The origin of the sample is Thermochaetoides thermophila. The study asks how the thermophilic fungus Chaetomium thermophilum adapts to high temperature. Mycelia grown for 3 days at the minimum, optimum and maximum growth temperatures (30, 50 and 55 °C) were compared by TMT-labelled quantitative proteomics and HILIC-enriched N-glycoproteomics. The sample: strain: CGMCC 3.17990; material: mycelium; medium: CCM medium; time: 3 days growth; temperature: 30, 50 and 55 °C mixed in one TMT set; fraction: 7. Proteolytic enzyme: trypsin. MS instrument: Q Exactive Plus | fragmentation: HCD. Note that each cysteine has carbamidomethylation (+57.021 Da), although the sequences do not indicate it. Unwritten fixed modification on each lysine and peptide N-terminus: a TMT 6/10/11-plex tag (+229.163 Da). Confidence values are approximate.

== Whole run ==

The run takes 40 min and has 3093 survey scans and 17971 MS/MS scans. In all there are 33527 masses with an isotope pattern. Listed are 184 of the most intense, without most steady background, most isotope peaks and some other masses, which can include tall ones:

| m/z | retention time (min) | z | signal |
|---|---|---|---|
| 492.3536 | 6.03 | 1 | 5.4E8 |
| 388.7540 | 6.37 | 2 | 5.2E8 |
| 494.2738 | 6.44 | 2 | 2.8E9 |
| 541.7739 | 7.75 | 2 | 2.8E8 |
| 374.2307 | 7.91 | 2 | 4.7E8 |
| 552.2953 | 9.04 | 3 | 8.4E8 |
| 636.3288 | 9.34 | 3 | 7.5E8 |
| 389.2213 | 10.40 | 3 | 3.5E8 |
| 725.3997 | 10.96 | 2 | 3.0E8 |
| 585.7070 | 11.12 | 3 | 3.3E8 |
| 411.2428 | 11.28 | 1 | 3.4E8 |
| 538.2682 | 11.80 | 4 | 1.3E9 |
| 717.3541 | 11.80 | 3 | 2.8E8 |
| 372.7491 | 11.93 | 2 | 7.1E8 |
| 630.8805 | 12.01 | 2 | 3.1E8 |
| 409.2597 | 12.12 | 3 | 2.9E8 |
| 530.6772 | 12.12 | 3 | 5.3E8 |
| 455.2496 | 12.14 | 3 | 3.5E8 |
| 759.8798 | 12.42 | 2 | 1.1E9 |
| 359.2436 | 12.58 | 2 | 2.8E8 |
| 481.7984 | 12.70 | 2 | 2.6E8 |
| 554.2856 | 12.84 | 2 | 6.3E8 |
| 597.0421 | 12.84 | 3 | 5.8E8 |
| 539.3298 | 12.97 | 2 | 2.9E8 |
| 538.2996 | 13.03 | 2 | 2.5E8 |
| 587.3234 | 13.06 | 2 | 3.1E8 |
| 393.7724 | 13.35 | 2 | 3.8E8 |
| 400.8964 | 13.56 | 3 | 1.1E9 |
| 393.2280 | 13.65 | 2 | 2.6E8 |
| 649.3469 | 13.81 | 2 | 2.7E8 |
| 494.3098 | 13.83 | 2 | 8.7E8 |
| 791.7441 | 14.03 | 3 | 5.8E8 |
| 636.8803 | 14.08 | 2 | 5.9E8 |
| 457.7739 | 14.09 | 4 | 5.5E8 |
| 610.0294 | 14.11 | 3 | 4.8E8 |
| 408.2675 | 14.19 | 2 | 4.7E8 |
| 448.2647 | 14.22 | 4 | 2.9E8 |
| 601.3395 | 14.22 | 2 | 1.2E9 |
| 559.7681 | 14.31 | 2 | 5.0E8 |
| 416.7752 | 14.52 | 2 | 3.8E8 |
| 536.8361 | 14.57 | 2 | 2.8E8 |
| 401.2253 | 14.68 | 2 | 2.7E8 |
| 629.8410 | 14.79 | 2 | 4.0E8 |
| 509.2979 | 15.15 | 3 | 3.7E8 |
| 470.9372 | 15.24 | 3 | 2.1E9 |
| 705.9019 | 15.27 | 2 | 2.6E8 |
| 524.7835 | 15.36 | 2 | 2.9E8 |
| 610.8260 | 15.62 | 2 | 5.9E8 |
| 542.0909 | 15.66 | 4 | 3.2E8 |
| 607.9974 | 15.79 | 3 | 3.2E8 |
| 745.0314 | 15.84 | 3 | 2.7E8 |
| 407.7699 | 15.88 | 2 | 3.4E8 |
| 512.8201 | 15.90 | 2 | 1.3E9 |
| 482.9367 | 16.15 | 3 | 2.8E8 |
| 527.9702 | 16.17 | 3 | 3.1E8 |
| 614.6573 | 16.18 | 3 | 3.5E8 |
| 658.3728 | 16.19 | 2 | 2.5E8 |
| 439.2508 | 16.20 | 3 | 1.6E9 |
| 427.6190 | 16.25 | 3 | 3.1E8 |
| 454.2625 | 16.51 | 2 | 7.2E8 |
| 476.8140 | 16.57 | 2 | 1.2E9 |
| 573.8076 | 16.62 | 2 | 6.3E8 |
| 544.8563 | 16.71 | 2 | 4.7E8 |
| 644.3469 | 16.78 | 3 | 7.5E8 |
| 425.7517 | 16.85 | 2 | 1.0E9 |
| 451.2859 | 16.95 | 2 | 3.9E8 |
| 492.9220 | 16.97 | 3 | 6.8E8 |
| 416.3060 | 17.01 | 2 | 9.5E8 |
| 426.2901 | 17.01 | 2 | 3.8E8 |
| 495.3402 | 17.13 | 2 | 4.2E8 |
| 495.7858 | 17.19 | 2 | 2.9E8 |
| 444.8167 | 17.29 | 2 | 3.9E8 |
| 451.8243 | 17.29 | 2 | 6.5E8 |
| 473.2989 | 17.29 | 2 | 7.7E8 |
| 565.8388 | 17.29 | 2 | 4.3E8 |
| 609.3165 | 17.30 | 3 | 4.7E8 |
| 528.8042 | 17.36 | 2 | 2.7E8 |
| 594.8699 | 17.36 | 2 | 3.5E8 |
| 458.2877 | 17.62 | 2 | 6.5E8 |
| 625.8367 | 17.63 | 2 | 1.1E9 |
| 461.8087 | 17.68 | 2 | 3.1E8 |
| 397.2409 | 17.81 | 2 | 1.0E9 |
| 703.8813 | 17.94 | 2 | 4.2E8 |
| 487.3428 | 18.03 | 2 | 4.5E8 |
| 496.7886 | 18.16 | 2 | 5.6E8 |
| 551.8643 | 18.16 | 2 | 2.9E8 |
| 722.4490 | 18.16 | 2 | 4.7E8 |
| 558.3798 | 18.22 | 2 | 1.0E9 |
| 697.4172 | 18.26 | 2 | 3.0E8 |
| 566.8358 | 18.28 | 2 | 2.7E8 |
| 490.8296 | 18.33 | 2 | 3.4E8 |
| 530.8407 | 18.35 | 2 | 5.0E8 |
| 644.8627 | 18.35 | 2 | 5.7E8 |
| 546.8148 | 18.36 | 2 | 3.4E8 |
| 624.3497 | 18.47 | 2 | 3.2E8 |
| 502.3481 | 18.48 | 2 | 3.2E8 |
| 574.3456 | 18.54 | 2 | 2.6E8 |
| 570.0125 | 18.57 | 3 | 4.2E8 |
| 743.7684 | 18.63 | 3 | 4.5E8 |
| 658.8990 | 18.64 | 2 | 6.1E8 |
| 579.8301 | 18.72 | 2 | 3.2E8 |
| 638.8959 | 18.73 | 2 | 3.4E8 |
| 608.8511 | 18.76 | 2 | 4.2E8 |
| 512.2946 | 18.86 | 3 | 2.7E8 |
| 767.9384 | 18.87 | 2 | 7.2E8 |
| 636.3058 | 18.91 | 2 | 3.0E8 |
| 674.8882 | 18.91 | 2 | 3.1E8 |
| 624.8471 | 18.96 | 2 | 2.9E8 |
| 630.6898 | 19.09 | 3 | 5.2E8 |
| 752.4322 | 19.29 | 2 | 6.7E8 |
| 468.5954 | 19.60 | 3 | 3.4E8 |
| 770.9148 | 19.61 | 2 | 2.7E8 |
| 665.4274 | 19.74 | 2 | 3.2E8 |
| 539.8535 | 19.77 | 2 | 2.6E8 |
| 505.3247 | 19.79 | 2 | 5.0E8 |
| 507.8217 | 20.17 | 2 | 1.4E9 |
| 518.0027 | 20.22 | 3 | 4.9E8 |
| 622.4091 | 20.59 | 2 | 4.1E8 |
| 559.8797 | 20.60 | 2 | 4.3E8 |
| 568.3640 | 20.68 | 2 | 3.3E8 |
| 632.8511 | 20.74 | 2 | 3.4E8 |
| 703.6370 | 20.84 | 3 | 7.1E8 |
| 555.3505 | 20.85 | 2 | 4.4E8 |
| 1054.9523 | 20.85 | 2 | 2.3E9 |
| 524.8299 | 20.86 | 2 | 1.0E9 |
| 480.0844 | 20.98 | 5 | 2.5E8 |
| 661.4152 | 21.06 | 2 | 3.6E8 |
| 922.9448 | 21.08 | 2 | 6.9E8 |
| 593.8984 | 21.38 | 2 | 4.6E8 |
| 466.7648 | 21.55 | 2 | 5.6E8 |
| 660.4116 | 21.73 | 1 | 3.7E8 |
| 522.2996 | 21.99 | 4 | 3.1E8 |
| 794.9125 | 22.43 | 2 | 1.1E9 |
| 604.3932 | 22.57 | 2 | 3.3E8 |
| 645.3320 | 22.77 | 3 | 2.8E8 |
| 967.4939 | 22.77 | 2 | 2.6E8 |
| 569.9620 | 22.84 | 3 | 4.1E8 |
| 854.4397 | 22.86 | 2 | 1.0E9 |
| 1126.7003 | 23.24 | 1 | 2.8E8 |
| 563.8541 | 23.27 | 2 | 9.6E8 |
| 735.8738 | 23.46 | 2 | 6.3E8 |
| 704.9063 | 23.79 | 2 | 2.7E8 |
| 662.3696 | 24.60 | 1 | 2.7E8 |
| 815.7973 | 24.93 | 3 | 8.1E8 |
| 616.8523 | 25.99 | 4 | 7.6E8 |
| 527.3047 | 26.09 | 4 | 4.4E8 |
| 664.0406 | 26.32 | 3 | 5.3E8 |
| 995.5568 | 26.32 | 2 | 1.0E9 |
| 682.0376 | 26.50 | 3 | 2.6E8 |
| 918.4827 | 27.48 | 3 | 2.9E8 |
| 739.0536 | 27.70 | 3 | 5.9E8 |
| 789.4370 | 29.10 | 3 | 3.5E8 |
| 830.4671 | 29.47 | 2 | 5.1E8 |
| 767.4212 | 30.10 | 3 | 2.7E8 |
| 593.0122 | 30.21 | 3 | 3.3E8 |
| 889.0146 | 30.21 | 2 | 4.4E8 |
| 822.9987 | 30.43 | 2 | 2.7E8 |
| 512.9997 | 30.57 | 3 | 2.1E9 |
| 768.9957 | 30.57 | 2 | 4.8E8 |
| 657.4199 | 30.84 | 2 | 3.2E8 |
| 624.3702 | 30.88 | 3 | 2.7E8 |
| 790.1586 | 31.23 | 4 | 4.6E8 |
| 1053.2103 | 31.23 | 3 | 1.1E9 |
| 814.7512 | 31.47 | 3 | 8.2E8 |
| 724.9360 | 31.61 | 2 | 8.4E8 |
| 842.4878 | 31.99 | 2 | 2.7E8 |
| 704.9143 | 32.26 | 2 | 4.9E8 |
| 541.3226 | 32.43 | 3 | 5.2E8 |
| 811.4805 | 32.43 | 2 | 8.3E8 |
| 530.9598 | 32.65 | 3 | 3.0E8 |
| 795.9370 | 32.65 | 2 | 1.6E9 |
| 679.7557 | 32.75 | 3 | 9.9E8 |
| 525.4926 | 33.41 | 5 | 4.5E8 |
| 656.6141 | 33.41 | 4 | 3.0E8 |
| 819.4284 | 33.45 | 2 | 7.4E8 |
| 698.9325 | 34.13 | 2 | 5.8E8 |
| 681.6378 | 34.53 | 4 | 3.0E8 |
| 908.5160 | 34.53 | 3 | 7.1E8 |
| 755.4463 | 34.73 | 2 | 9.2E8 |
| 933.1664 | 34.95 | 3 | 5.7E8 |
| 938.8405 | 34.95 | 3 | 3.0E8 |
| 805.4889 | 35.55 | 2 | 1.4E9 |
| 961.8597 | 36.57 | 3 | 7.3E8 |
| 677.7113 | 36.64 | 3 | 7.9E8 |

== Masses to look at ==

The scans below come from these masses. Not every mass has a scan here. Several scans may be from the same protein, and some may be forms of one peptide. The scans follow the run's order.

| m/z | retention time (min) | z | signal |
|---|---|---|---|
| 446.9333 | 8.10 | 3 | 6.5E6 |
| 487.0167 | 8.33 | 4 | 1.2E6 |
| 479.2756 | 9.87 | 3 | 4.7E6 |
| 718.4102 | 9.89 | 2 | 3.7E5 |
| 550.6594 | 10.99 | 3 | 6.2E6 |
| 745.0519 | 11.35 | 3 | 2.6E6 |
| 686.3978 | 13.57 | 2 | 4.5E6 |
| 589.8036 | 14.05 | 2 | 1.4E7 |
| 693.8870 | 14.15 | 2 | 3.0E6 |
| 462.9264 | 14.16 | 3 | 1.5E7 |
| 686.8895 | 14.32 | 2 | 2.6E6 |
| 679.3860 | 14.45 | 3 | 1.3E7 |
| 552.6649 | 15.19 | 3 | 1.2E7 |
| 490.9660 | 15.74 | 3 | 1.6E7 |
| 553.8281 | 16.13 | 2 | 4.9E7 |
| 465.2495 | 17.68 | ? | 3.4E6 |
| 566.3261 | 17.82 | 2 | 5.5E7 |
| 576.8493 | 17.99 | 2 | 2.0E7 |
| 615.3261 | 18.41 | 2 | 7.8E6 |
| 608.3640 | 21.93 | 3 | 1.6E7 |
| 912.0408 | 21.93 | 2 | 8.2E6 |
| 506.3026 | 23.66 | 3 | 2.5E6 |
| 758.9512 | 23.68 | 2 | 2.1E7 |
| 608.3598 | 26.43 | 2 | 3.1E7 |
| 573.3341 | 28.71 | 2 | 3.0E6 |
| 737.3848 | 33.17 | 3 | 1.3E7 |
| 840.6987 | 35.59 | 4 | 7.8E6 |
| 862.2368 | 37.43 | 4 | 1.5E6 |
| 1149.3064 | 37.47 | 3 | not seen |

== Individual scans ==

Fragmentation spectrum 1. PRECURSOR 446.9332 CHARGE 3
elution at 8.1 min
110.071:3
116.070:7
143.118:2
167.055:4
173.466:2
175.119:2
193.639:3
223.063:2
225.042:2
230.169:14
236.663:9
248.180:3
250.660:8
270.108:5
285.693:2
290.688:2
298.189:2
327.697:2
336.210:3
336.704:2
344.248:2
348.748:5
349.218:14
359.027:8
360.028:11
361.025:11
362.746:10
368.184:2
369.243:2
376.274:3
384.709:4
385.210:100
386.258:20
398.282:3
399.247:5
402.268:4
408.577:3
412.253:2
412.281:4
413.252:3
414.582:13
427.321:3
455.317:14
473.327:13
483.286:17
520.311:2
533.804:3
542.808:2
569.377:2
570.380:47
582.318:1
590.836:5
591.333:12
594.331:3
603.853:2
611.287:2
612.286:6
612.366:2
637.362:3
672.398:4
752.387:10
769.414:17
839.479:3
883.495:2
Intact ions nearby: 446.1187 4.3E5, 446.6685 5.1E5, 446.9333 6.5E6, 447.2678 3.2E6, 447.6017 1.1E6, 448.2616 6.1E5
Ions assigned:
385.210 b5++
570.380 y3+
483.286 b2-NH3+
769.414 b5+
230.169 cleaved tag
455.317 y2-H2O+
473.327 y2+
752.387 b5-NH3+
250.660 b2++
116.070 y1+
270.108 int(PGD)
193.639 b1++
637.362 b4-NH3+
839.479 y6+
603.853 b7-NH3++
327.697 b4++
612.366 b7++
285.693 y3++
Peptide call: RNPGDPKP (0.99)
Protein: Putative membrane bound hemoprotein (CTHT_0041440, G0SA93, Chaetomium thermophilum)

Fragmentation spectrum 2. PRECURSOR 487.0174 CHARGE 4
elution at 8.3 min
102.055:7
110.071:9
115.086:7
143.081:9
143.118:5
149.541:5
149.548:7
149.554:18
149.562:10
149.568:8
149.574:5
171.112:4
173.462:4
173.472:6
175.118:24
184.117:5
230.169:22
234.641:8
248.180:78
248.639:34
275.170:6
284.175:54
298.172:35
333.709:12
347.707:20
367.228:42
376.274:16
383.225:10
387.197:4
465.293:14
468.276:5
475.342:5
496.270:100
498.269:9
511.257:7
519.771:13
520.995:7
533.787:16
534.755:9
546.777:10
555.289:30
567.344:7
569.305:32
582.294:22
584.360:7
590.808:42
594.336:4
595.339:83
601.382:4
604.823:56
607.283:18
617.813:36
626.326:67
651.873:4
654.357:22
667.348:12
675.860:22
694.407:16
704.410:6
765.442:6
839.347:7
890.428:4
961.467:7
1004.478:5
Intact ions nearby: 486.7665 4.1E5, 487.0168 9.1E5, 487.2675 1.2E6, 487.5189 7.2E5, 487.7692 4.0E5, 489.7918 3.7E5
Ions assigned: none
Peptide call: no confident match

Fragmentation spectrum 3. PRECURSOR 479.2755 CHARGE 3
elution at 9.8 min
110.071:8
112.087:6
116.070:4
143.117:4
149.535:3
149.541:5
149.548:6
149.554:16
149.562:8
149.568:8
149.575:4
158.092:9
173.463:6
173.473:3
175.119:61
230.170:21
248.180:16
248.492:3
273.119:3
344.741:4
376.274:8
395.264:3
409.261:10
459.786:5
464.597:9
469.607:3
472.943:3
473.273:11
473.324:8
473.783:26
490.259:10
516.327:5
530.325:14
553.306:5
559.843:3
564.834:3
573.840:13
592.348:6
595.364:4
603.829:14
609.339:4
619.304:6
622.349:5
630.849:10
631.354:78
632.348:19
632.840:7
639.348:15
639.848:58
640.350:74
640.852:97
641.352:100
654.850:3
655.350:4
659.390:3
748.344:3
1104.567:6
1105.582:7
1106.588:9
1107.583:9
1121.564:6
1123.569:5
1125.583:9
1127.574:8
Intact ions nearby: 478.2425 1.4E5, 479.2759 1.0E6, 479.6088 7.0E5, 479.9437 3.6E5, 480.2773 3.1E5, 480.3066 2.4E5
Ions assigned:
631.354 b7++
175.119 y1+
473.783 b4++
230.170 cleaved tag
530.325 b5++
573.840 b6++
473.273 precursor-H2O+++
409.261 b3++
490.259 y4+
158.092 y1-NH3+
112.087 R-NH3 immonium
619.304 y5+
553.306 y7++
622.349 b7-H2O++
344.741 b2++
564.834 b6-H2O++
273.119 y2-NH3+
748.344 y6+
Peptide call: TKEELSDR (0.99)
Protein: DJ-1/PfpI domain-containing protein (CTHT_0033250, G0S5K2, Chaetomium thermophilum)

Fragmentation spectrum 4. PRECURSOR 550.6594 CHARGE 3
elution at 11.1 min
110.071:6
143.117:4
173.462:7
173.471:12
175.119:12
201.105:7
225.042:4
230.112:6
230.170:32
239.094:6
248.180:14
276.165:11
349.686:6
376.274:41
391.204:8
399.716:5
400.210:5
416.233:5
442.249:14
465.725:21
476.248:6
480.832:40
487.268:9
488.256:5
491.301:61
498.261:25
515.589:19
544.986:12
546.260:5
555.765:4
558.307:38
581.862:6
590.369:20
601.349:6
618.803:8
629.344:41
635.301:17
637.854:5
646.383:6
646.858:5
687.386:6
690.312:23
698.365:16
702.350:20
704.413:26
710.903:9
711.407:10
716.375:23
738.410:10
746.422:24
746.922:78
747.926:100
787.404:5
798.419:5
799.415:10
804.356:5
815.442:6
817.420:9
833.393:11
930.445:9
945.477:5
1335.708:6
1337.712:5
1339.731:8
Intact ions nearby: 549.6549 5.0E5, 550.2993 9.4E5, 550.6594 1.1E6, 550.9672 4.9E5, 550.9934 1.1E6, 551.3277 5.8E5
Ions assigned:
629.344 b7-NH3++
376.274 y1+
480.832 y4++
230.170 cleaved tag
690.312 b4+
544.986 precursor-NH3+++
581.862 y6++
646.383 y7++
804.356 b5+
637.854 b7++
488.256 b2+
Peptide call: EESDNIKK (0.98)
Protein: Acetyl-CoA carboxylase-like protein (CTHT_0021690, G0S3L5, Chaetomium thermophilum)
Probable second peptide in the scan: ADAAASTQNVDK [z=3] - b2+ 416.233, b3+ 487.268, y2+ 491.301, b4+ 558.307, y3+ 590.369, y4+ 704.413, b6+ 716.375, b7+ 817.420, b8+ 945.477

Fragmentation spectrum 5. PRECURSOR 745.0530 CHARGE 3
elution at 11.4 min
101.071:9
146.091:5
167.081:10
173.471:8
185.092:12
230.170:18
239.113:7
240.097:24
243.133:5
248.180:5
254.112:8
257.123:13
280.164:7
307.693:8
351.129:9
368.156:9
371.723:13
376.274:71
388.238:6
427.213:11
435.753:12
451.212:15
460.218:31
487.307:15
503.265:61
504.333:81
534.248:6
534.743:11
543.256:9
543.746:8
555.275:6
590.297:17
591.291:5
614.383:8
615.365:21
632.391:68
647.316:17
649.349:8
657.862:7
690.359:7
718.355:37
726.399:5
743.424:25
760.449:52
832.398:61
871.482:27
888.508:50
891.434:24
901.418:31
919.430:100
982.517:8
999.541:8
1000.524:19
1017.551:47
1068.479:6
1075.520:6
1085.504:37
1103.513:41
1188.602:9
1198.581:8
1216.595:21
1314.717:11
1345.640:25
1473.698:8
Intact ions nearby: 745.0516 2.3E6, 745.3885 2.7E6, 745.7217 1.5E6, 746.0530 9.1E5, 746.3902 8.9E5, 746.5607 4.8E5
Ions assigned:
919.430 b8+
504.333 y2+
376.274 y1+
632.391 y3+
503.265 b3+
832.398 b7+
760.449 y4+
888.508 y5+
1017.551 y6+
1103.513 b10+
718.355 b6+
1085.504 b10-H2O+
901.418 b8-H2O+
871.482 y5-NH3+
1345.640 b12+
743.424 y4-NH3+
891.434 a8+
615.365 y3-NH3+
1216.595 b11+
1000.524 y6-NH3+
230.170 cleaved tag
647.316 b5+
590.297 b4+
487.307 y2-NH3+
257.123 int(QQ)
185.092 int(SP)
1314.717 y9+
167.081 int(SP-H2O)
101.071 Q immonium
1188.602 a11+
614.383 y3-H2O+
1198.581 b11-H2O+
999.541 y6-H2O+
1473.698 b13+
649.349 y9-NH3++
657.862 y9++
690.359 a6+
555.275 int(PSIEQ)
388.238 b2+
1075.520 a10+
243.133 int(IE)
Peptide call: GTN[+0.9840]SGANSPSIEQQQQK (0.99)
Protein: Uncharacterized protein (CTHT_0057500, G0SCJ9, Chaetomium thermophilum)

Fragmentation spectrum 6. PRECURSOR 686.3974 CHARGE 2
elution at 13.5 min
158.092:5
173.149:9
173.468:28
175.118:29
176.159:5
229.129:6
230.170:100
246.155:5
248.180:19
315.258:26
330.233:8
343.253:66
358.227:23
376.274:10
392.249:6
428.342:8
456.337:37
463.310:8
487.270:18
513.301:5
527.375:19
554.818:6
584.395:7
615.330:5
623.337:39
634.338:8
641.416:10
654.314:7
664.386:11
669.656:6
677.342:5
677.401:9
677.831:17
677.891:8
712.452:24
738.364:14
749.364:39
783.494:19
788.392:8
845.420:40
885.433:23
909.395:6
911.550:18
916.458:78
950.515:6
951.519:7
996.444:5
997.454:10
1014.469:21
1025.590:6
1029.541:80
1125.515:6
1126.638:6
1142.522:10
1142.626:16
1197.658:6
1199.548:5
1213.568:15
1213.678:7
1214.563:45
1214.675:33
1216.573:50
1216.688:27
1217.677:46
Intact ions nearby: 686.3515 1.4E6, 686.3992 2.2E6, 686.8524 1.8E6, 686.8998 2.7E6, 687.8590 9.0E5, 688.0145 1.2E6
Ions assigned:
230.170 cleaved tag
1029.541 y11+
916.458 y10+
343.253 b1+
845.420 y9+
456.337 b2+
175.118 y1+
315.258 a1+
712.452 b6+
527.375 b3+
783.494 b7+
911.550 b8+
641.416 b5+
788.392 y8+
428.342 a2+
584.395 b4+
1025.590 b9+
1126.638 b10+
229.129 y2-NH3+
158.092 y1-NH3+
246.155 y2+
Peptide call: LIAGGAAQNTAR (0.99)
Protein: Adenosine kinase (CTHT_0023100, G0S4P9, Chaetomium thermophilum)

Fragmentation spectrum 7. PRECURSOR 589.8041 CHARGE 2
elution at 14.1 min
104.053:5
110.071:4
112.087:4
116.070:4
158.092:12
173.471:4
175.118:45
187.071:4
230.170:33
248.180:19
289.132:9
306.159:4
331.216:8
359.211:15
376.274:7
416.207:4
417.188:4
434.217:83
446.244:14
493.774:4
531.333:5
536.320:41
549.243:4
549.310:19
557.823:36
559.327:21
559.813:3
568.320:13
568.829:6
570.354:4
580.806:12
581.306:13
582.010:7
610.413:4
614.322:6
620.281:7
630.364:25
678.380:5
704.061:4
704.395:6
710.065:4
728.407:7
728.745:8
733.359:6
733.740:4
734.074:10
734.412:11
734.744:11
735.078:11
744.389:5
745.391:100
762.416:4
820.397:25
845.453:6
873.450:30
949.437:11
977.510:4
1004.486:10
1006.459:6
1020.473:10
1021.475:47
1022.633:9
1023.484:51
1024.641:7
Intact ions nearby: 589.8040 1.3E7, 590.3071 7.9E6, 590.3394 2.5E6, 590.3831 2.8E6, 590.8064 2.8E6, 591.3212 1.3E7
Ions assigned:
745.391 b5+
434.217 y3+
175.118 y1+
230.170 cleaved tag
873.450 b6+
820.397 y7+
630.364 b4+
559.327 b3+
359.211 b1+
446.244 b2+
158.092 y1-NH3+
1004.486 b7+
289.132 y2-NH3+
331.216 a1+
620.281 y5+
733.359 y6+
845.453 a6+
531.333 a3+
104.053 M immonium
416.207 y3-H2O+
417.188 y3-NH3+
306.159 y2+
112.087 R-NH3 immonium
549.243 y4+
187.071 int(AD)
Peptide call: ESIADQMR (0.99)
Protein: Acetyl-CoA carboxylase-like protein (CTHT_0021690, G0S3L5, Chaetomium thermophilum)

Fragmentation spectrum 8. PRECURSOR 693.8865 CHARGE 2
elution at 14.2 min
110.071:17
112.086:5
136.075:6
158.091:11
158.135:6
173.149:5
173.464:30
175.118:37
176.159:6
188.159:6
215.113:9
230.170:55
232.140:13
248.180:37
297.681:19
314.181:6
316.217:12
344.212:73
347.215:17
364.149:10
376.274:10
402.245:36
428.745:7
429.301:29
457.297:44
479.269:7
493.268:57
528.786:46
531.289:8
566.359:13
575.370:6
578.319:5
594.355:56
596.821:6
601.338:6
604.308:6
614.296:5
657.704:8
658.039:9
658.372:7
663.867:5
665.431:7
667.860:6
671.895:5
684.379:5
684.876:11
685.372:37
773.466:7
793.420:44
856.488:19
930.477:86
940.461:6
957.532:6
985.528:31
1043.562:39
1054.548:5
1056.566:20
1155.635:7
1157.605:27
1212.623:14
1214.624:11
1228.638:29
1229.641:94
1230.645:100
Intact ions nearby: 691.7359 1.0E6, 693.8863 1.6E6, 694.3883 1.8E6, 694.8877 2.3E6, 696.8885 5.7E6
Ions assigned:
930.477 y8+
344.212 b1+
493.268 b6++
594.355 b3+
230.170 cleaved tag
528.786 b7++
457.297 b2+
793.420 y7+
1043.562 y9+
175.118 y1+
685.372 precursor-NH3++
402.245 y4+
985.528 b6+
429.301 a2+
1056.566 b7+
856.488 b5+
110.071 H immonium
566.359 a3+
232.140 y2+
316.217 a1+
684.876 precursor-H2O++
158.091 y1-NH3+
364.149 int(YEA)
215.113 y2-NH3+
531.289 y5+
428.745 b5++
1155.635 b8+
957.532 a6+
136.075 Y immonium
314.181 y3-NH3+
112.086 R-NH3 immonium
578.319 b8++
Peptide call: NIHVYEAVGR (0.99)
Protein: Acetyl-CoA carboxylase-like protein (CTHT_0021690, G0S3L5, Chaetomium thermophilum)

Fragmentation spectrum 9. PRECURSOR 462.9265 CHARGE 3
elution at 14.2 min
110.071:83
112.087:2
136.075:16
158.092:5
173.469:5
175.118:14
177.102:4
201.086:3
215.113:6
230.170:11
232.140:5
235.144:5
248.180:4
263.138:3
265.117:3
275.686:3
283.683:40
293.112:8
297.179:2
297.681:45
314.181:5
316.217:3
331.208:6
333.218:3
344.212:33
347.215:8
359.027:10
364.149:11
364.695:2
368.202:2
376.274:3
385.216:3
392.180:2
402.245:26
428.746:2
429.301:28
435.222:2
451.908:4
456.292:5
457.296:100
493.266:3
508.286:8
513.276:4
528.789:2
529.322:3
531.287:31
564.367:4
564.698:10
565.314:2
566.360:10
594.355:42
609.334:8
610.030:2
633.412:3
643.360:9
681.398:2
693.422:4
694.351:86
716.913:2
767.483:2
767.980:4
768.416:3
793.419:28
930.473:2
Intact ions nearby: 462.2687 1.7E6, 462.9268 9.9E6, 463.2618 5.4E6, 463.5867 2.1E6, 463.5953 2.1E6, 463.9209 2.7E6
The same neutral mass as scan 8, in a different charge state and at about the same time. The peaks in common include that scan's b6++, b7++, y1+, y2+, y4+, y5+, y7+ and y8+.
Ions assigned:
457.296 b2+
694.351 y6+
110.071 H immonium
297.681 b3++
594.355 b3+
344.212 b1+
531.287 y5+
793.419 y7+
429.301 a2+
402.245 y4+
136.075 Y immonium
175.118 y1+
230.170 cleaved tag
364.149 int(YEA)
566.360 a3+
347.215 b4++
293.112 int(YE)
215.113 y2-NH3+
331.208 y3+
235.144 int(VY-CO)
158.092 y1-NH3+
314.181 y3-NH3+
232.140 y2+
693.422 b4+
513.276 y5-H2O+
265.117 int(YE-CO)
493.266 b6++
263.138 int(VY)
316.217 a1+
201.086 int(EA)
385.216 y4-NH3+
930.473 y8+
428.746 b5++
528.789 b7++
112.087 R-NH3 immonium
392.180 int(VYE)
Peptide call: NIHVYEAVGR (0.99)
Protein: Acetyl-CoA carboxylase-like protein (CTHT_0021690, G0S3L5, Chaetomium thermophilum)

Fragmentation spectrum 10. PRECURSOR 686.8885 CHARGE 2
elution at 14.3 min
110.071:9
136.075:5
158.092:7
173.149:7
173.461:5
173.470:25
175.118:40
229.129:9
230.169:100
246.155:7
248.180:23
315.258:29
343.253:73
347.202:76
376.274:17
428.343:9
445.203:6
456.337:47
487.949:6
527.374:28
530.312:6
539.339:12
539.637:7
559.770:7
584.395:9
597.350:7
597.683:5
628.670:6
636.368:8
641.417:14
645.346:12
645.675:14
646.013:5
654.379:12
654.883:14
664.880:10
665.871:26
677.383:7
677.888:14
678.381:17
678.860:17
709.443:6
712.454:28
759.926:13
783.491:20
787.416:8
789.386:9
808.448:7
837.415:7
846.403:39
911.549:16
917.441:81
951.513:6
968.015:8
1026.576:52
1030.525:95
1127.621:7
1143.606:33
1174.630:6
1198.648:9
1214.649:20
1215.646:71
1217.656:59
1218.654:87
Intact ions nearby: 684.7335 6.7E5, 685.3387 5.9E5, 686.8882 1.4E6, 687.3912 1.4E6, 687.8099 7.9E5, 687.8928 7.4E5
Compared with scan 6, this peptide measures about 0.98 Da heavier. Recurring here: scan 6's b3+, b4+, b5+, b6+, b7+, b8+, y1+ and y2+. Moved by the same mass: that scan's b9+ to 1026.576, b10+ to 1127.621, y8+ to 789.386, y9+ to 846.403, y10+ to 917.441.
Ions assigned:
230.169 cleaved tag
1030.525 y11+
917.441 y10+
347.202 y3+
343.253 b1+
1026.576 b9+
456.337 b2+
175.118 y1+
846.403 y9+
315.258 a1+
712.454 b6+
527.374 b3+
783.491 b7+
678.381 precursor-NH3++
911.549 b8+
641.417 b5+
677.888 precursor-H2O++
229.129 y2-NH3+
789.386 y8+
584.395 b4+
428.343 a2+
158.092 y1-NH3+
246.155 y2+
1127.621 b10+
445.203 y4-NH3+
Peptide call: LIAGGAAQN[+0.9840]TAR (0.99)
Protein: Adenosine kinase (CTHT_0023100, G0S4P9, Chaetomium thermophilum)

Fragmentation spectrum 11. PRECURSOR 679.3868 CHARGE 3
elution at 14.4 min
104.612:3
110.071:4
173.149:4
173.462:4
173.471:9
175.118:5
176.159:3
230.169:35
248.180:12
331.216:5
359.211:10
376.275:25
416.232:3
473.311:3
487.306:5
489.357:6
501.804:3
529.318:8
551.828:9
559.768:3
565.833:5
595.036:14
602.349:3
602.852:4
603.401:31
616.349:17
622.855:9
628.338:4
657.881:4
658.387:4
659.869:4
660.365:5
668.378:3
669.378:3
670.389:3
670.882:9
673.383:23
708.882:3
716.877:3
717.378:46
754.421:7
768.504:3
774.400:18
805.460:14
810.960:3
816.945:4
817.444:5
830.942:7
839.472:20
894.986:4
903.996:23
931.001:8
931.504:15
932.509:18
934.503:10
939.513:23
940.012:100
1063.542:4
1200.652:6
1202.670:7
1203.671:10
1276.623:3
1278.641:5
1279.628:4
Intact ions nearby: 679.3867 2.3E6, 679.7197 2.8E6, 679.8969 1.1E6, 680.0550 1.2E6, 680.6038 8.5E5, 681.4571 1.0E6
Ions assigned:
717.378 b9++
230.169 cleaved tag
603.401 y3+
376.275 y1+
673.383 precursor-H2O+++
839.472 y11++
774.400 b10++
616.349 b4+
805.460 y5+
359.211 b1+
934.503 y6+
551.828 b6++
529.318 b3+
830.942 b11++
754.421 y9++
489.357 y2+
487.306 b5++
331.216 a1+
659.869 b8++
1063.542 y7+
810.960 y10++
416.232 b2+
Peptide call: EGLSKEESDNIK (0.99)
Protein: Acetyl-CoA carboxylase-like protein (CTHT_0021690, G0S3L5, Chaetomium thermophilum)

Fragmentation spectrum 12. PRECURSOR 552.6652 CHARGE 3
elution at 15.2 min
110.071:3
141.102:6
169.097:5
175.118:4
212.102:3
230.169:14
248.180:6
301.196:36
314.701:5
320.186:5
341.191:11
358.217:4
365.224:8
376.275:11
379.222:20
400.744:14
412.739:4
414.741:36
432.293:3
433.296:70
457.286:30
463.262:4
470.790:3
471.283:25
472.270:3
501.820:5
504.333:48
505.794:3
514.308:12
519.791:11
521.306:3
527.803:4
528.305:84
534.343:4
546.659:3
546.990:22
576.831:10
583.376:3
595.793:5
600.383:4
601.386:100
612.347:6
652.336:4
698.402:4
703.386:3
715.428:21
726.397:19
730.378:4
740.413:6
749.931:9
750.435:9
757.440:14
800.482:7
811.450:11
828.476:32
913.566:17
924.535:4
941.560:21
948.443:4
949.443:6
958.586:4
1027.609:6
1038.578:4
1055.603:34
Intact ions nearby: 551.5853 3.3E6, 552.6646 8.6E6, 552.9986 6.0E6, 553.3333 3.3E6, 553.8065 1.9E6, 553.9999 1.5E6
Ions assigned:
601.386 y4+
528.305 b7++
433.296 y2+
504.333 y3+
414.741 b5++
301.196 y4++
1055.603 b7+
828.476 b5+
471.283 b6++
546.990 precursor-NH3+++
715.428 y5+
941.560 b6+
379.222 b4++
913.566 a6+
757.440 b4+
230.169 cleaved tag
519.791 b7-NH3++
811.450 b5-NH3+
376.275 y1+
576.831 b8++
800.482 a5+
612.347 b9++
740.413 b4-NH3+
1027.609 a7+
141.102 int(PA-CO)
169.097 int(PA)
314.701 b3++
358.217 y5++
698.402 y5-NH3+
924.535 b6-NH3+
1038.578 b7-NH3+
505.794 y8-H2O++
583.376 y4-H2O+
212.102 int(NP)
546.659 precursor-H2O+++
Peptide call: RIEEAINPAGK (0.99)
Protein: Acetyl-CoA carboxylase-like protein (CTHT_0021690, G0S3L5, Chaetomium thermophilum)

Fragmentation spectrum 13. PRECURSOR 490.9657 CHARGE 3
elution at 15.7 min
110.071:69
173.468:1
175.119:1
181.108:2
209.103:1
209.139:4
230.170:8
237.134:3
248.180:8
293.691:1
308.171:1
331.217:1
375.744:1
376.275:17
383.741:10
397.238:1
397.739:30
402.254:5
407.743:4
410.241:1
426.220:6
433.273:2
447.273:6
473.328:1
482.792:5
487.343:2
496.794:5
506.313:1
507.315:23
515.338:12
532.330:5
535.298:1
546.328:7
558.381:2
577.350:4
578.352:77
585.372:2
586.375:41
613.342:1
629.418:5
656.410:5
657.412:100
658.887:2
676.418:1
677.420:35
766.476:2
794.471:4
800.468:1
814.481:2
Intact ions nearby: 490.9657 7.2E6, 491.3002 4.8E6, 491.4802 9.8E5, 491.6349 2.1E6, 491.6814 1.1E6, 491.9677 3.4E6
Ions assigned:
657.412 b5+
578.352 y3+
110.071 H immonium
586.375 b4+
677.420 y4+
397.739 b6++
507.315 y2+
376.275 y1+
515.338 b3+
230.170 cleaved tag
447.273 b7++
402.254 b2+
482.792 b8++
629.418 a5+
407.743 y5++
209.139 int(HV-CO)
794.471 b6+
237.134 int(HV)
814.481 y5+
181.108 int(AH-CO)
558.381 a4+
487.343 a3+
766.476 a6+
331.217 b1+
209.103 int(AH)
308.171 int(AHV)
Peptide call: TALAAHVAMK (0.99)
Protein: Vesicular-fusion protein SEC18 (CTHT_0006660, G0RYH0, Chaetomium thermophilum)

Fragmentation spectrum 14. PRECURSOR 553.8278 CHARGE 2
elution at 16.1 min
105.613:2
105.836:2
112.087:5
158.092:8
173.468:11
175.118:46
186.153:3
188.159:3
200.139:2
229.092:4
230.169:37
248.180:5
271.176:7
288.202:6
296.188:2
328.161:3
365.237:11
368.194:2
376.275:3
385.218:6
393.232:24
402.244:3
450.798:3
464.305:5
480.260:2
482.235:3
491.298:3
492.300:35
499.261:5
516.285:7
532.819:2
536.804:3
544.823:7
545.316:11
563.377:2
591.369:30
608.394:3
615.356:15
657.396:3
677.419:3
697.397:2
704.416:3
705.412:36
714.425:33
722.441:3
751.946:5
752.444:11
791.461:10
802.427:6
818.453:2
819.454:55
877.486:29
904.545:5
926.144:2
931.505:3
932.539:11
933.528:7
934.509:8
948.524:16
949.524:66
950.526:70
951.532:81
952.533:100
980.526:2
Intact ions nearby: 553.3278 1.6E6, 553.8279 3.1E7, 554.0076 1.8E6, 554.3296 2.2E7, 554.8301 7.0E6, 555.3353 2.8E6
Ions assigned:
819.454 b5+
175.118 y1+
230.169 cleaved tag
705.412 b4+
492.300 b2+
714.425 y6+
591.369 b3+
393.232 b1+
615.356 y5+
365.237 a1+
545.316 precursor-NH3++
932.539 b6+
791.461 a5+
158.092 y1-NH3+
544.823 precursor-H2O++
271.176 y2-NH3+
516.285 y4+
288.202 y2+
802.427 b5-NH3+
385.218 y3-NH3+
464.305 a2+
904.545 a6+
499.261 y4-NH3+
112.087 R-NH3 immonium
229.092 int(NN)
402.244 y3+
677.419 a4+
328.161 int(VNN)
697.397 y6-NH3+
563.377 a3+
Peptide call: YVVNNLR (0.99)
Protein: DJ-1/PfpI domain-containing protein (CTHT_0033250, G0S5K2, Chaetomium thermophilum)

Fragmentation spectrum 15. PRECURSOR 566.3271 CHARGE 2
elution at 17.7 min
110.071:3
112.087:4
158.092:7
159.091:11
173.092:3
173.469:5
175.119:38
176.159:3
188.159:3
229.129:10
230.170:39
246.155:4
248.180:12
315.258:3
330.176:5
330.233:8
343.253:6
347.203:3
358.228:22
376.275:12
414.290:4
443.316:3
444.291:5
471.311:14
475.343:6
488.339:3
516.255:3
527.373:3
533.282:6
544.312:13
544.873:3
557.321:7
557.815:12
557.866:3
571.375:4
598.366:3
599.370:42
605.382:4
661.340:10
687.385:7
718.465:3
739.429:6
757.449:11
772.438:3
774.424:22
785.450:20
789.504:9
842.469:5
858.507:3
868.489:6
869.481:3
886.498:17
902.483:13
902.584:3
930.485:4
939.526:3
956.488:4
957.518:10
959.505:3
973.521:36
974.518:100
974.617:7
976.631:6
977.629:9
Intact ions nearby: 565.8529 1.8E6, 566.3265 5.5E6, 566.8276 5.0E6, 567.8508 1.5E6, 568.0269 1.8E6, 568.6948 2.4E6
Ions assigned:
599.370 b3+
230.170 cleaved tag
175.119 y1+
774.424 y6+
358.228 b1+
785.450 b4+
886.498 b5+
471.311 b2+
557.815 precursor-NH3++
757.449 a4+
159.091 W immonium
229.129 y2-NH3+
661.340 y5+
330.233 a1+
158.092 y1-NH3+
557.321 precursor-H2O++
533.282 y4+
868.489 b5-H2O+
330.176 y3-NH3+
246.155 y2+
112.087 R-NH3 immonium
571.375 a3+
516.255 y4-NH3+
443.316 a2+
347.203 y3+
939.526 b6-H2O+
173.092 int(TA)
858.507 a5+
Peptide call: QLQWTAR (0.99)
Protein: Cellobiose dehydrogenase-like protein (CTHT_0022390, G0S434, Chaetomium thermophilum)

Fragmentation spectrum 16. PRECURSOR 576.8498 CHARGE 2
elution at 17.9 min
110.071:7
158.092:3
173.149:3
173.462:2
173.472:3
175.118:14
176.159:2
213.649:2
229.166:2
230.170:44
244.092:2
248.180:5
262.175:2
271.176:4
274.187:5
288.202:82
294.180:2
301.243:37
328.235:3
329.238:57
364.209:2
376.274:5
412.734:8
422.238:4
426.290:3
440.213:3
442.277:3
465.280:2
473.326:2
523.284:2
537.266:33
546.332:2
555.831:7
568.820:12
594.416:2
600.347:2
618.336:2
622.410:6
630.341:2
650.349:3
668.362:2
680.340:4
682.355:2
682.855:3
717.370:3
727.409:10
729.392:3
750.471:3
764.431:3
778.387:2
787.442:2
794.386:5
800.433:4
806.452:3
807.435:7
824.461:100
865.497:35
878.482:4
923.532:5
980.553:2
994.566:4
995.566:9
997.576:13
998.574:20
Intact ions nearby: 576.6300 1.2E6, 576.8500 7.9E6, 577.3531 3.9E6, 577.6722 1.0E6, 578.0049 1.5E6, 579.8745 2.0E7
Ions assigned:
824.461 y7+
288.202 y2+
329.238 b1+
230.170 cleaved tag
301.243 a1+
865.497 b6+
537.266 int(PPVQD)
175.118 y1+
727.409 y6+
412.734 y7++
807.435 y7-NH3+
622.410 b4+
422.238 int(PPVQ)
271.176 y2-NH3+
440.213 int(PVQD)
750.471 b5+
650.349 int(PPVQDL)
158.092 y1-NH3+
426.290 b2+
806.452 y7-H2O+
364.209 y6++
594.416 a4+
294.180 int(PPV)
244.092 int(QD)
Peptide call: VPPVQDLR (0.99)
Protein: Vesicular-fusion protein SEC18 (CTHT_0006660, G0RYH0, Chaetomium thermophilum)

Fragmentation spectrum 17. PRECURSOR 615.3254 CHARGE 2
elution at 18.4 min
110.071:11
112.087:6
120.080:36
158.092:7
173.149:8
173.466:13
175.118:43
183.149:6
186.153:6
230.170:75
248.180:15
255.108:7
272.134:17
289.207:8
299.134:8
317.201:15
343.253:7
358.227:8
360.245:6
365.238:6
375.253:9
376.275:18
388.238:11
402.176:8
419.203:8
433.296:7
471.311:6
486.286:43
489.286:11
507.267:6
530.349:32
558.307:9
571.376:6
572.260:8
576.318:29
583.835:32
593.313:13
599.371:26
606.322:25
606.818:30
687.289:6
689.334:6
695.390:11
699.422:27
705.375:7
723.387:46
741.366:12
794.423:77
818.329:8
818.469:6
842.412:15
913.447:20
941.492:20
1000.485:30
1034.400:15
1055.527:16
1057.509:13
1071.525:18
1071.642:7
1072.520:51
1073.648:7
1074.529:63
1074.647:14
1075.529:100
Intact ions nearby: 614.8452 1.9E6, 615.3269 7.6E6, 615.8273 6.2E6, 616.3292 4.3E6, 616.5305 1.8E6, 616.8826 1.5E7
Ions assigned:
794.423 b6+
230.170 cleaved tag
723.387 b5+
175.118 y1+
120.080 F immonium
606.818 precursor-NH3++
576.318 b4+
606.322 precursor-H2O++
941.492 b7+
913.447 y8+
272.134 y2-NH3+
1055.527 b8+
317.201 b1+
842.412 y7+
741.366 y6+
489.286 b3+
695.390 a5+
388.238 b2+
558.307 b4-H2O+
419.203 y3-NH3+
289.207 a1+
705.375 b5-H2O+
158.092 y1-NH3+
112.087 R-NH3 immonium
360.245 a2+
507.267 y4+
Peptide call: SATSFAFNR (0.99)
Protein: Vesicular-fusion protein SEC18 (CTHT_0006660, G0RYH0, Chaetomium thermophilum)

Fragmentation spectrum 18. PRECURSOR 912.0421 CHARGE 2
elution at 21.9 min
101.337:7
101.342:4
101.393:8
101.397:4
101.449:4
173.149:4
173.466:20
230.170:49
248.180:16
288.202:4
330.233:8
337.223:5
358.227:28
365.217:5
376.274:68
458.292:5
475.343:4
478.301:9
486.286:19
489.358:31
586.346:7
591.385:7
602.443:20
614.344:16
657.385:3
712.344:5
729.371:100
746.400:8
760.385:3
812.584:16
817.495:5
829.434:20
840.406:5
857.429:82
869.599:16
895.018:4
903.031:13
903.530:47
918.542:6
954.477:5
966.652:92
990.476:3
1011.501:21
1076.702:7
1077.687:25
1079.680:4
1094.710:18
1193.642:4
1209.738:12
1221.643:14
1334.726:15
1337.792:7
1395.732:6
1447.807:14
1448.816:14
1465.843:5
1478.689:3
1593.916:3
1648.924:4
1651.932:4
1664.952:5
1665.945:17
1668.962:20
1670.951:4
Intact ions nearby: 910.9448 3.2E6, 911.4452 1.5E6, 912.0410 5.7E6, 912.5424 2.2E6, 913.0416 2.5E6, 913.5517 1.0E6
Ions assigned:
729.371 b4+
966.652 y7+
857.429 b5+
376.274 y1+
230.170 cleaved tag
903.530 precursor-NH3++
489.358 y2+
358.227 b1+
1077.687 y8-NH3+
1011.501 b7+
602.443 y3+
829.434 a5+
486.286 b2+
1094.710 y8+
614.344 b3+
869.599 y6+
812.584 y5+
1334.726 b10+
1448.816 y11-NH3+
1447.807 b11+
1221.643 b9+
903.031 precursor-H2O++
1209.738 y9+
478.301 int(PGPLL)
330.233 a1+
586.346 a3+
591.385 int(PGPLLI)
1337.792 y10+
1465.843 y11+
954.477 b6+
712.344 b4-NH3+
840.406 b5-NH3+
458.292 a2+
365.217 int(PGPL)
1193.642 a9+
Peptide call: QQQDQPGPLLIK (0.99)
Protein: Deoxyuridine 5'-triphosphate nucleotidohydrolase (CTHT_0061030, G0SF72, Chaetomium thermophilum)

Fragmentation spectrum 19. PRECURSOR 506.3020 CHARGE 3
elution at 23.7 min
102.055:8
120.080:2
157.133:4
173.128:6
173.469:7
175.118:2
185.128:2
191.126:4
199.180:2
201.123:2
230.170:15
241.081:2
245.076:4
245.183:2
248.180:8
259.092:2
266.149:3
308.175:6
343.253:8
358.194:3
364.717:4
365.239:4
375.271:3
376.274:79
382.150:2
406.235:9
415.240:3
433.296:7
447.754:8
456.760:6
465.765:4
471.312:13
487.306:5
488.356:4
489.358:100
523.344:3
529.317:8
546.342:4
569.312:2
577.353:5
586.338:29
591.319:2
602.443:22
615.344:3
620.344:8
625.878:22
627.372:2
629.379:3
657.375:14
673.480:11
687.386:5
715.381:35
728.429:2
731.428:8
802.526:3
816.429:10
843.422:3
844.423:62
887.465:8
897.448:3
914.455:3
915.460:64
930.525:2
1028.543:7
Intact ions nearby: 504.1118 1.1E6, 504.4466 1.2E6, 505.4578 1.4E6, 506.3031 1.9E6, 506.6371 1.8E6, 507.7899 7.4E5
Ions assigned:
489.358 y2+
376.274 y1+
915.460 b6+
844.423 b5+
715.381 b4+
586.338 b3+
602.443 y3+
230.170 cleaved tag
471.312 b2+
673.480 y4+
816.429 a5+
102.055 E immonium
887.465 a6+
343.253 b1+
1028.543 b7+
687.386 a4+
157.133 int(AI-CO)
245.076 int(DE)
802.526 y5+
897.448 b6-H2O+
569.312 b3-NH3+
245.183 y2++
259.092 int(EE)
241.081 int(EE-H2O)
185.128 int(AI)
Peptide call: LQDEEAILK (0.99)
Protein: Acetyl-CoA carboxylase-like protein (CTHT_0021690, G0S3L5, Chaetomium thermophilum)

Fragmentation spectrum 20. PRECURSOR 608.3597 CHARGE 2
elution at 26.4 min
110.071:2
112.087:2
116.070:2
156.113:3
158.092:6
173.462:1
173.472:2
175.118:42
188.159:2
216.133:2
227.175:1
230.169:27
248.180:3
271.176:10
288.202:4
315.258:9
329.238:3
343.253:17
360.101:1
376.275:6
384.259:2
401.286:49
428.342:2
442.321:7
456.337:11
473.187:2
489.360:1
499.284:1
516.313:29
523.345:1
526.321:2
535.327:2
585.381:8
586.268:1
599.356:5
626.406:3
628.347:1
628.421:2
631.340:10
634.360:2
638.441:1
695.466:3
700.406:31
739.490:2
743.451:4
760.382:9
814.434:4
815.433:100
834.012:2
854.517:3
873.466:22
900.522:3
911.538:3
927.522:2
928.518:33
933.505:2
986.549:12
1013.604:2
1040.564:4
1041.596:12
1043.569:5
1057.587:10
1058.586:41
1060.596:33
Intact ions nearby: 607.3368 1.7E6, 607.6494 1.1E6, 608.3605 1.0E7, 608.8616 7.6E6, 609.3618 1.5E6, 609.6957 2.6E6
Ions assigned:
815.433 b5+
401.286 y3+
175.118 y1+
928.518 b6+
700.406 b4+
516.313 y4+
230.169 cleaved tag
873.466 y7+
343.253 b1+
1041.596 b7+
456.337 b2+
271.176 y2-NH3+
631.340 y5+
760.382 y6+
315.258 a1+
585.381 b3+
158.092 y1-NH3+
599.356 precursor-H2O++
288.202 y2+
900.522 a6+
112.087 R-NH3 immonium
473.187 int(IEDD)
428.342 a2+
1013.604 a7+
384.259 y3-NH3+
499.284 y4-NH3+
360.101 int(EDD)
227.175 int(IL)
Peptide call: LIEDDILR (0.99)
Protein: Acetyl-CoA carboxylase-like protein (CTHT_0021690, G0S3L5, Chaetomium thermophilum)

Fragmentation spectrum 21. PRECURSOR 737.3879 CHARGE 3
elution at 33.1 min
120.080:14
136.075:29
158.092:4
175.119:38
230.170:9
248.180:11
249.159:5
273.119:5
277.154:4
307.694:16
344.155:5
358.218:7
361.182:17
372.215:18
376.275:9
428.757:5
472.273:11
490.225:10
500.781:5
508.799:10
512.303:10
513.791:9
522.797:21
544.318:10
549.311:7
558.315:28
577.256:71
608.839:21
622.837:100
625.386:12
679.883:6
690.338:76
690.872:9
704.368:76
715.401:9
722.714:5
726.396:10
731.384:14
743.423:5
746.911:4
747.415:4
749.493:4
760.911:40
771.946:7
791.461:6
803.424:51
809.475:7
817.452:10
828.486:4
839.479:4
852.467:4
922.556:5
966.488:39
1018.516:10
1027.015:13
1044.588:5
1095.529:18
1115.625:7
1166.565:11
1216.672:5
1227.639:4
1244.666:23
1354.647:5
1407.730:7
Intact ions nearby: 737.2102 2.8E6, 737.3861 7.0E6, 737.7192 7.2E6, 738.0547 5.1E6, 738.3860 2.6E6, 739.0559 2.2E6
Ions assigned:
622.837 b9++
690.338 y6+
704.368 b10++
577.256 y5+
803.424 y7+
760.911 b11++
966.488 y8+
175.119 y1+
136.075 Y immonium
558.315 b8++
1244.666 b9+
522.797 b7++
372.215 b4++
1095.529 y9+
361.182 y3+
307.694 b3++
731.384 precursor-H2O+++
1166.565 y10+
472.273 b6++
726.396 b4-NH3+
817.452 b12++
490.225 y4+
1018.516 b16++
230.170 cleaved tag
513.791 b7-H2O++
549.311 b8-H2O++
1407.730 b10+
1115.625 b8+
1216.672 a9+
273.119 y2-NH3+
249.159 int(YL-CO)
428.757 b5++
1044.588 b7+
344.155 y3-NH3+
1354.647 y12+
743.423 b4+
839.479 b5-NH3+
158.092 y1-NH3+
1227.639 b9-NH3+
277.154 int(YL)
Peptide call: LRDEISTAEYLISEADR (0.99)
Protein: Acetyl-CoA carboxylase-like protein (CTHT_0021690, G0S3L5, Chaetomium thermophilum)

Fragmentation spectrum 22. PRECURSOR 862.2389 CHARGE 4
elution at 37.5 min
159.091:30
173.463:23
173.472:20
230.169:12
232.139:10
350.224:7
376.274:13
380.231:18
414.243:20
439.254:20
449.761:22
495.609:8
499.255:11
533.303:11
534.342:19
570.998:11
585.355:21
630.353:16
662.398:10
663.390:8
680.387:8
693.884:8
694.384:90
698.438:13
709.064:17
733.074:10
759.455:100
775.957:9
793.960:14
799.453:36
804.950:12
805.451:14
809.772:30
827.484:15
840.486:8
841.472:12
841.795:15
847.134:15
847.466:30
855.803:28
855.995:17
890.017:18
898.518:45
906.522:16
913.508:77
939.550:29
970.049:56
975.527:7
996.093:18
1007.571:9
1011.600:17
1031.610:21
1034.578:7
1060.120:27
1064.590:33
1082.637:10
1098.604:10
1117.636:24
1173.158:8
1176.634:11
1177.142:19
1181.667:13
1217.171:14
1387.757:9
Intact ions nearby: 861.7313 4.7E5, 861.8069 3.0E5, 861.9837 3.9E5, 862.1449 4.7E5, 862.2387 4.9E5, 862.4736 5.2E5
Ions assigned:
759.455 y5+
694.384 b8++
913.508 b12++
970.049 b13++
799.453 b10++
1064.590 y8+
159.091 W immonium
1031.610 b5+
439.254 int(PLID)
534.342 y3+
380.231 y5++
855.995 b11++
906.522 y6+
630.353 b7++
1181.667 b17-H2O++
376.274 y1+
230.169 cleaved tag
662.398 y4+
1098.604 b15++
1387.757 b8+
1007.571 y7+
Peptide call: KSDLEPMQPLIDLWAALGTFPQGTK selected as M+2 (0.99)
Protein: Uncharacterized protein (CTHT_0057500, G0SCJ9, Chaetomium thermophilum)

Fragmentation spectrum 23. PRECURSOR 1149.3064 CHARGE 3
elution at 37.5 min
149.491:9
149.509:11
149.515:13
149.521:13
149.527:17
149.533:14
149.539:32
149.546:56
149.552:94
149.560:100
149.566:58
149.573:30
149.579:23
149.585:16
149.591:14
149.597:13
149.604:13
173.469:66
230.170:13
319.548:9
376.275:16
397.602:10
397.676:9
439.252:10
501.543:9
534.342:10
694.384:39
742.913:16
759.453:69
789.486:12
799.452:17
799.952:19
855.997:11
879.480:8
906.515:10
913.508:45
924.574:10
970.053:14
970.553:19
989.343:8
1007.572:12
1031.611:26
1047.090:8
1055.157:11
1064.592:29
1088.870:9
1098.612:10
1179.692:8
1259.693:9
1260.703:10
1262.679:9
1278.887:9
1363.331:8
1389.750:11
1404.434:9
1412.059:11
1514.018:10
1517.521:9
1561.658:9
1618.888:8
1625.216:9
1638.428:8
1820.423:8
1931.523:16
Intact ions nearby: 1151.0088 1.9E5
Ions assigned:
759.453 y5+
913.508 b12++
694.384 b8++
1064.592 y8+
1031.611 b5+
970.553 b13++ isotope
799.952 b10++ isotope
799.452 b10++
742.913 b9++
376.275 y1+
970.053 b13++
230.170 cleaved tag
1007.572 y7+
789.486 b3+
855.997 b11++
534.342 y3+
1260.703 b19-H2O++
906.515 y6+
1098.612 b15++
439.252 int(PLID)
1259.693 b7+
1262.679 y21-H2O++
Peptide call: KSDLEPMQPLIDLWAALGTFPQGTK selected as M+2 (0.99)
Protein: Uncharacterized protein (CTHT_0057500, G0SCJ9, Chaetomium thermophilum)

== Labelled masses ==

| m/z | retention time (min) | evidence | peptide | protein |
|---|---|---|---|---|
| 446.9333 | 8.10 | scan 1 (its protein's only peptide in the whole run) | RNPGDPKP | Putative membrane bound hemoprotein (G0SA93) (rests on one peptide) |
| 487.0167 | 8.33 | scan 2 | unlabelled | - |
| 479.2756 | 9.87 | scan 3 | TKEELSDR | DJ-1/PfpI domain-containing protein (G0S5K2) |
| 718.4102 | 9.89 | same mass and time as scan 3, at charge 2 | TKEELSDR | DJ-1/PfpI domain-containing protein (G0S5K2) |
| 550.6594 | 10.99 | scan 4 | EESDNIKK | Acetyl-CoA carboxylase-like protein (G0S3L5) |
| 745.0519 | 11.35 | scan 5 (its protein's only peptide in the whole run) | GTN[+0.9840]SGANSPSIEQQQQK | Uncharacterized protein (G0SCJ9) (rests on one peptide) |
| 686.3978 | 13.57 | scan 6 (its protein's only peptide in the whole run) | LIAGGAAQNTAR | Adenosine kinase (G0S4P9) (rests on one peptide) |
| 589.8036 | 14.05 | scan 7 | ESIADQMR | Acetyl-CoA carboxylase-like protein (G0S3L5) |
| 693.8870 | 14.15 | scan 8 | NIHVYEAVGR | Acetyl-CoA carboxylase-like protein (G0S3L5) |
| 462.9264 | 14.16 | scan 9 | NIHVYEAVGR | Acetyl-CoA carboxylase-like protein (G0S3L5) |
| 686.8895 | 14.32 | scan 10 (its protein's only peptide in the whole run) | LIAGGAAQN[+0.9840]TAR | Adenosine kinase (G0S4P9) (rests on one peptide) |
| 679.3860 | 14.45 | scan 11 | EGLSKEESDNIK | Acetyl-CoA carboxylase-like protein (G0S3L5) |
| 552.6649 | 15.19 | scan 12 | RIEEAINPAGK | Acetyl-CoA carboxylase-like protein (G0S3L5) |
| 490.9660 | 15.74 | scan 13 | TALAAHVAMK | Vesicular-fusion protein SEC18 (G0RYH0) |
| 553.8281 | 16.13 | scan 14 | YVVNNLR | DJ-1/PfpI domain-containing protein (G0S5K2) |
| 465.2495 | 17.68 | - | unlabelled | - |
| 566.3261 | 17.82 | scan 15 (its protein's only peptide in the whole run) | QLQWTAR | Cellobiose dehydrogenase-like protein (G0S434) (rests on one peptide) |
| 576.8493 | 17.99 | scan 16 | VPPVQDLR | Vesicular-fusion protein SEC18 (G0RYH0) |
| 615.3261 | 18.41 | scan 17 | SATSFAFNR | Vesicular-fusion protein SEC18 (G0RYH0) |
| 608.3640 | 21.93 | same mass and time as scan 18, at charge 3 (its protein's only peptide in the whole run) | QQQDQPGPLLIK | Deoxyuridine 5'-triphosphate nucleotidohydrolase (G0SF72) (rests on one peptide) |
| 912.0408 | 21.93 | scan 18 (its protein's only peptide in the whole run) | QQQDQPGPLLIK | Deoxyuridine 5'-triphosphate nucleotidohydrolase (G0SF72) (rests on one peptide) |
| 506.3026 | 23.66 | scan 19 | LQDEEAILK | Acetyl-CoA carboxylase-like protein (G0S3L5) |
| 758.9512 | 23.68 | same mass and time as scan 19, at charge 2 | LQDEEAILK | Acetyl-CoA carboxylase-like protein (G0S3L5) |
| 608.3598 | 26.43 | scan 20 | LIEDDILR | Acetyl-CoA carboxylase-like protein (G0S3L5) |
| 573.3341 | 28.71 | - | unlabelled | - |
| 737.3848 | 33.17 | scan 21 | LRDEISTAEYLISEADR | Acetyl-CoA carboxylase-like protein (G0S3L5) |
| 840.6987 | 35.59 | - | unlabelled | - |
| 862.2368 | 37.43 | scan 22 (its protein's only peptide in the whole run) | KSDLEPMQPLIDLWAALGTFPQGTK selected as M+2 | Uncharacterized protein (G0SCJ9) (rests on one peptide) |
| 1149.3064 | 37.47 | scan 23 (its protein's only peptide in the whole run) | KSDLEPMQPLIDLWAALGTFPQGTK selected as M+2 | Uncharacterized protein (G0SCJ9) (rests on one peptide) |

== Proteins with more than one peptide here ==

- Scans 3 and 14: 2 peptides of DJ-1/PfpI domain-containing protein (CTHT_0033250, G0S5K2, Chaetomium thermophilum). These scans cover residues 182-188 and 200-207 of its 289 residues.
- Scans 4, 7, 8, 9, 11, 12, 19, 20 and 21: 8 peptides of Acetyl-CoA carboxylase-like protein (CTHT_0021690, G0S3L5, Chaetomium thermophilum). These scans cover residues 945-953, 1351-1360, 1379-1395, 2102-2114, 2171-2189 and 2250-2257 of its 2297 residues.
- Scans 5, 22 and 23: 2 peptides of Uncharacterized protein (CTHT_0057500, G0SCJ9, Chaetomium thermophilum). These scans cover residues 23-39 and 301-325 of its 349 residues.
- Scans 13, 16 and 17: 3 peptides of Vesicular-fusion protein SEC18 (CTHT_0006660, G0RYH0, Chaetomium thermophilum). These scans cover residues 574-582, 675-684 and 793-800 of its 900 residues.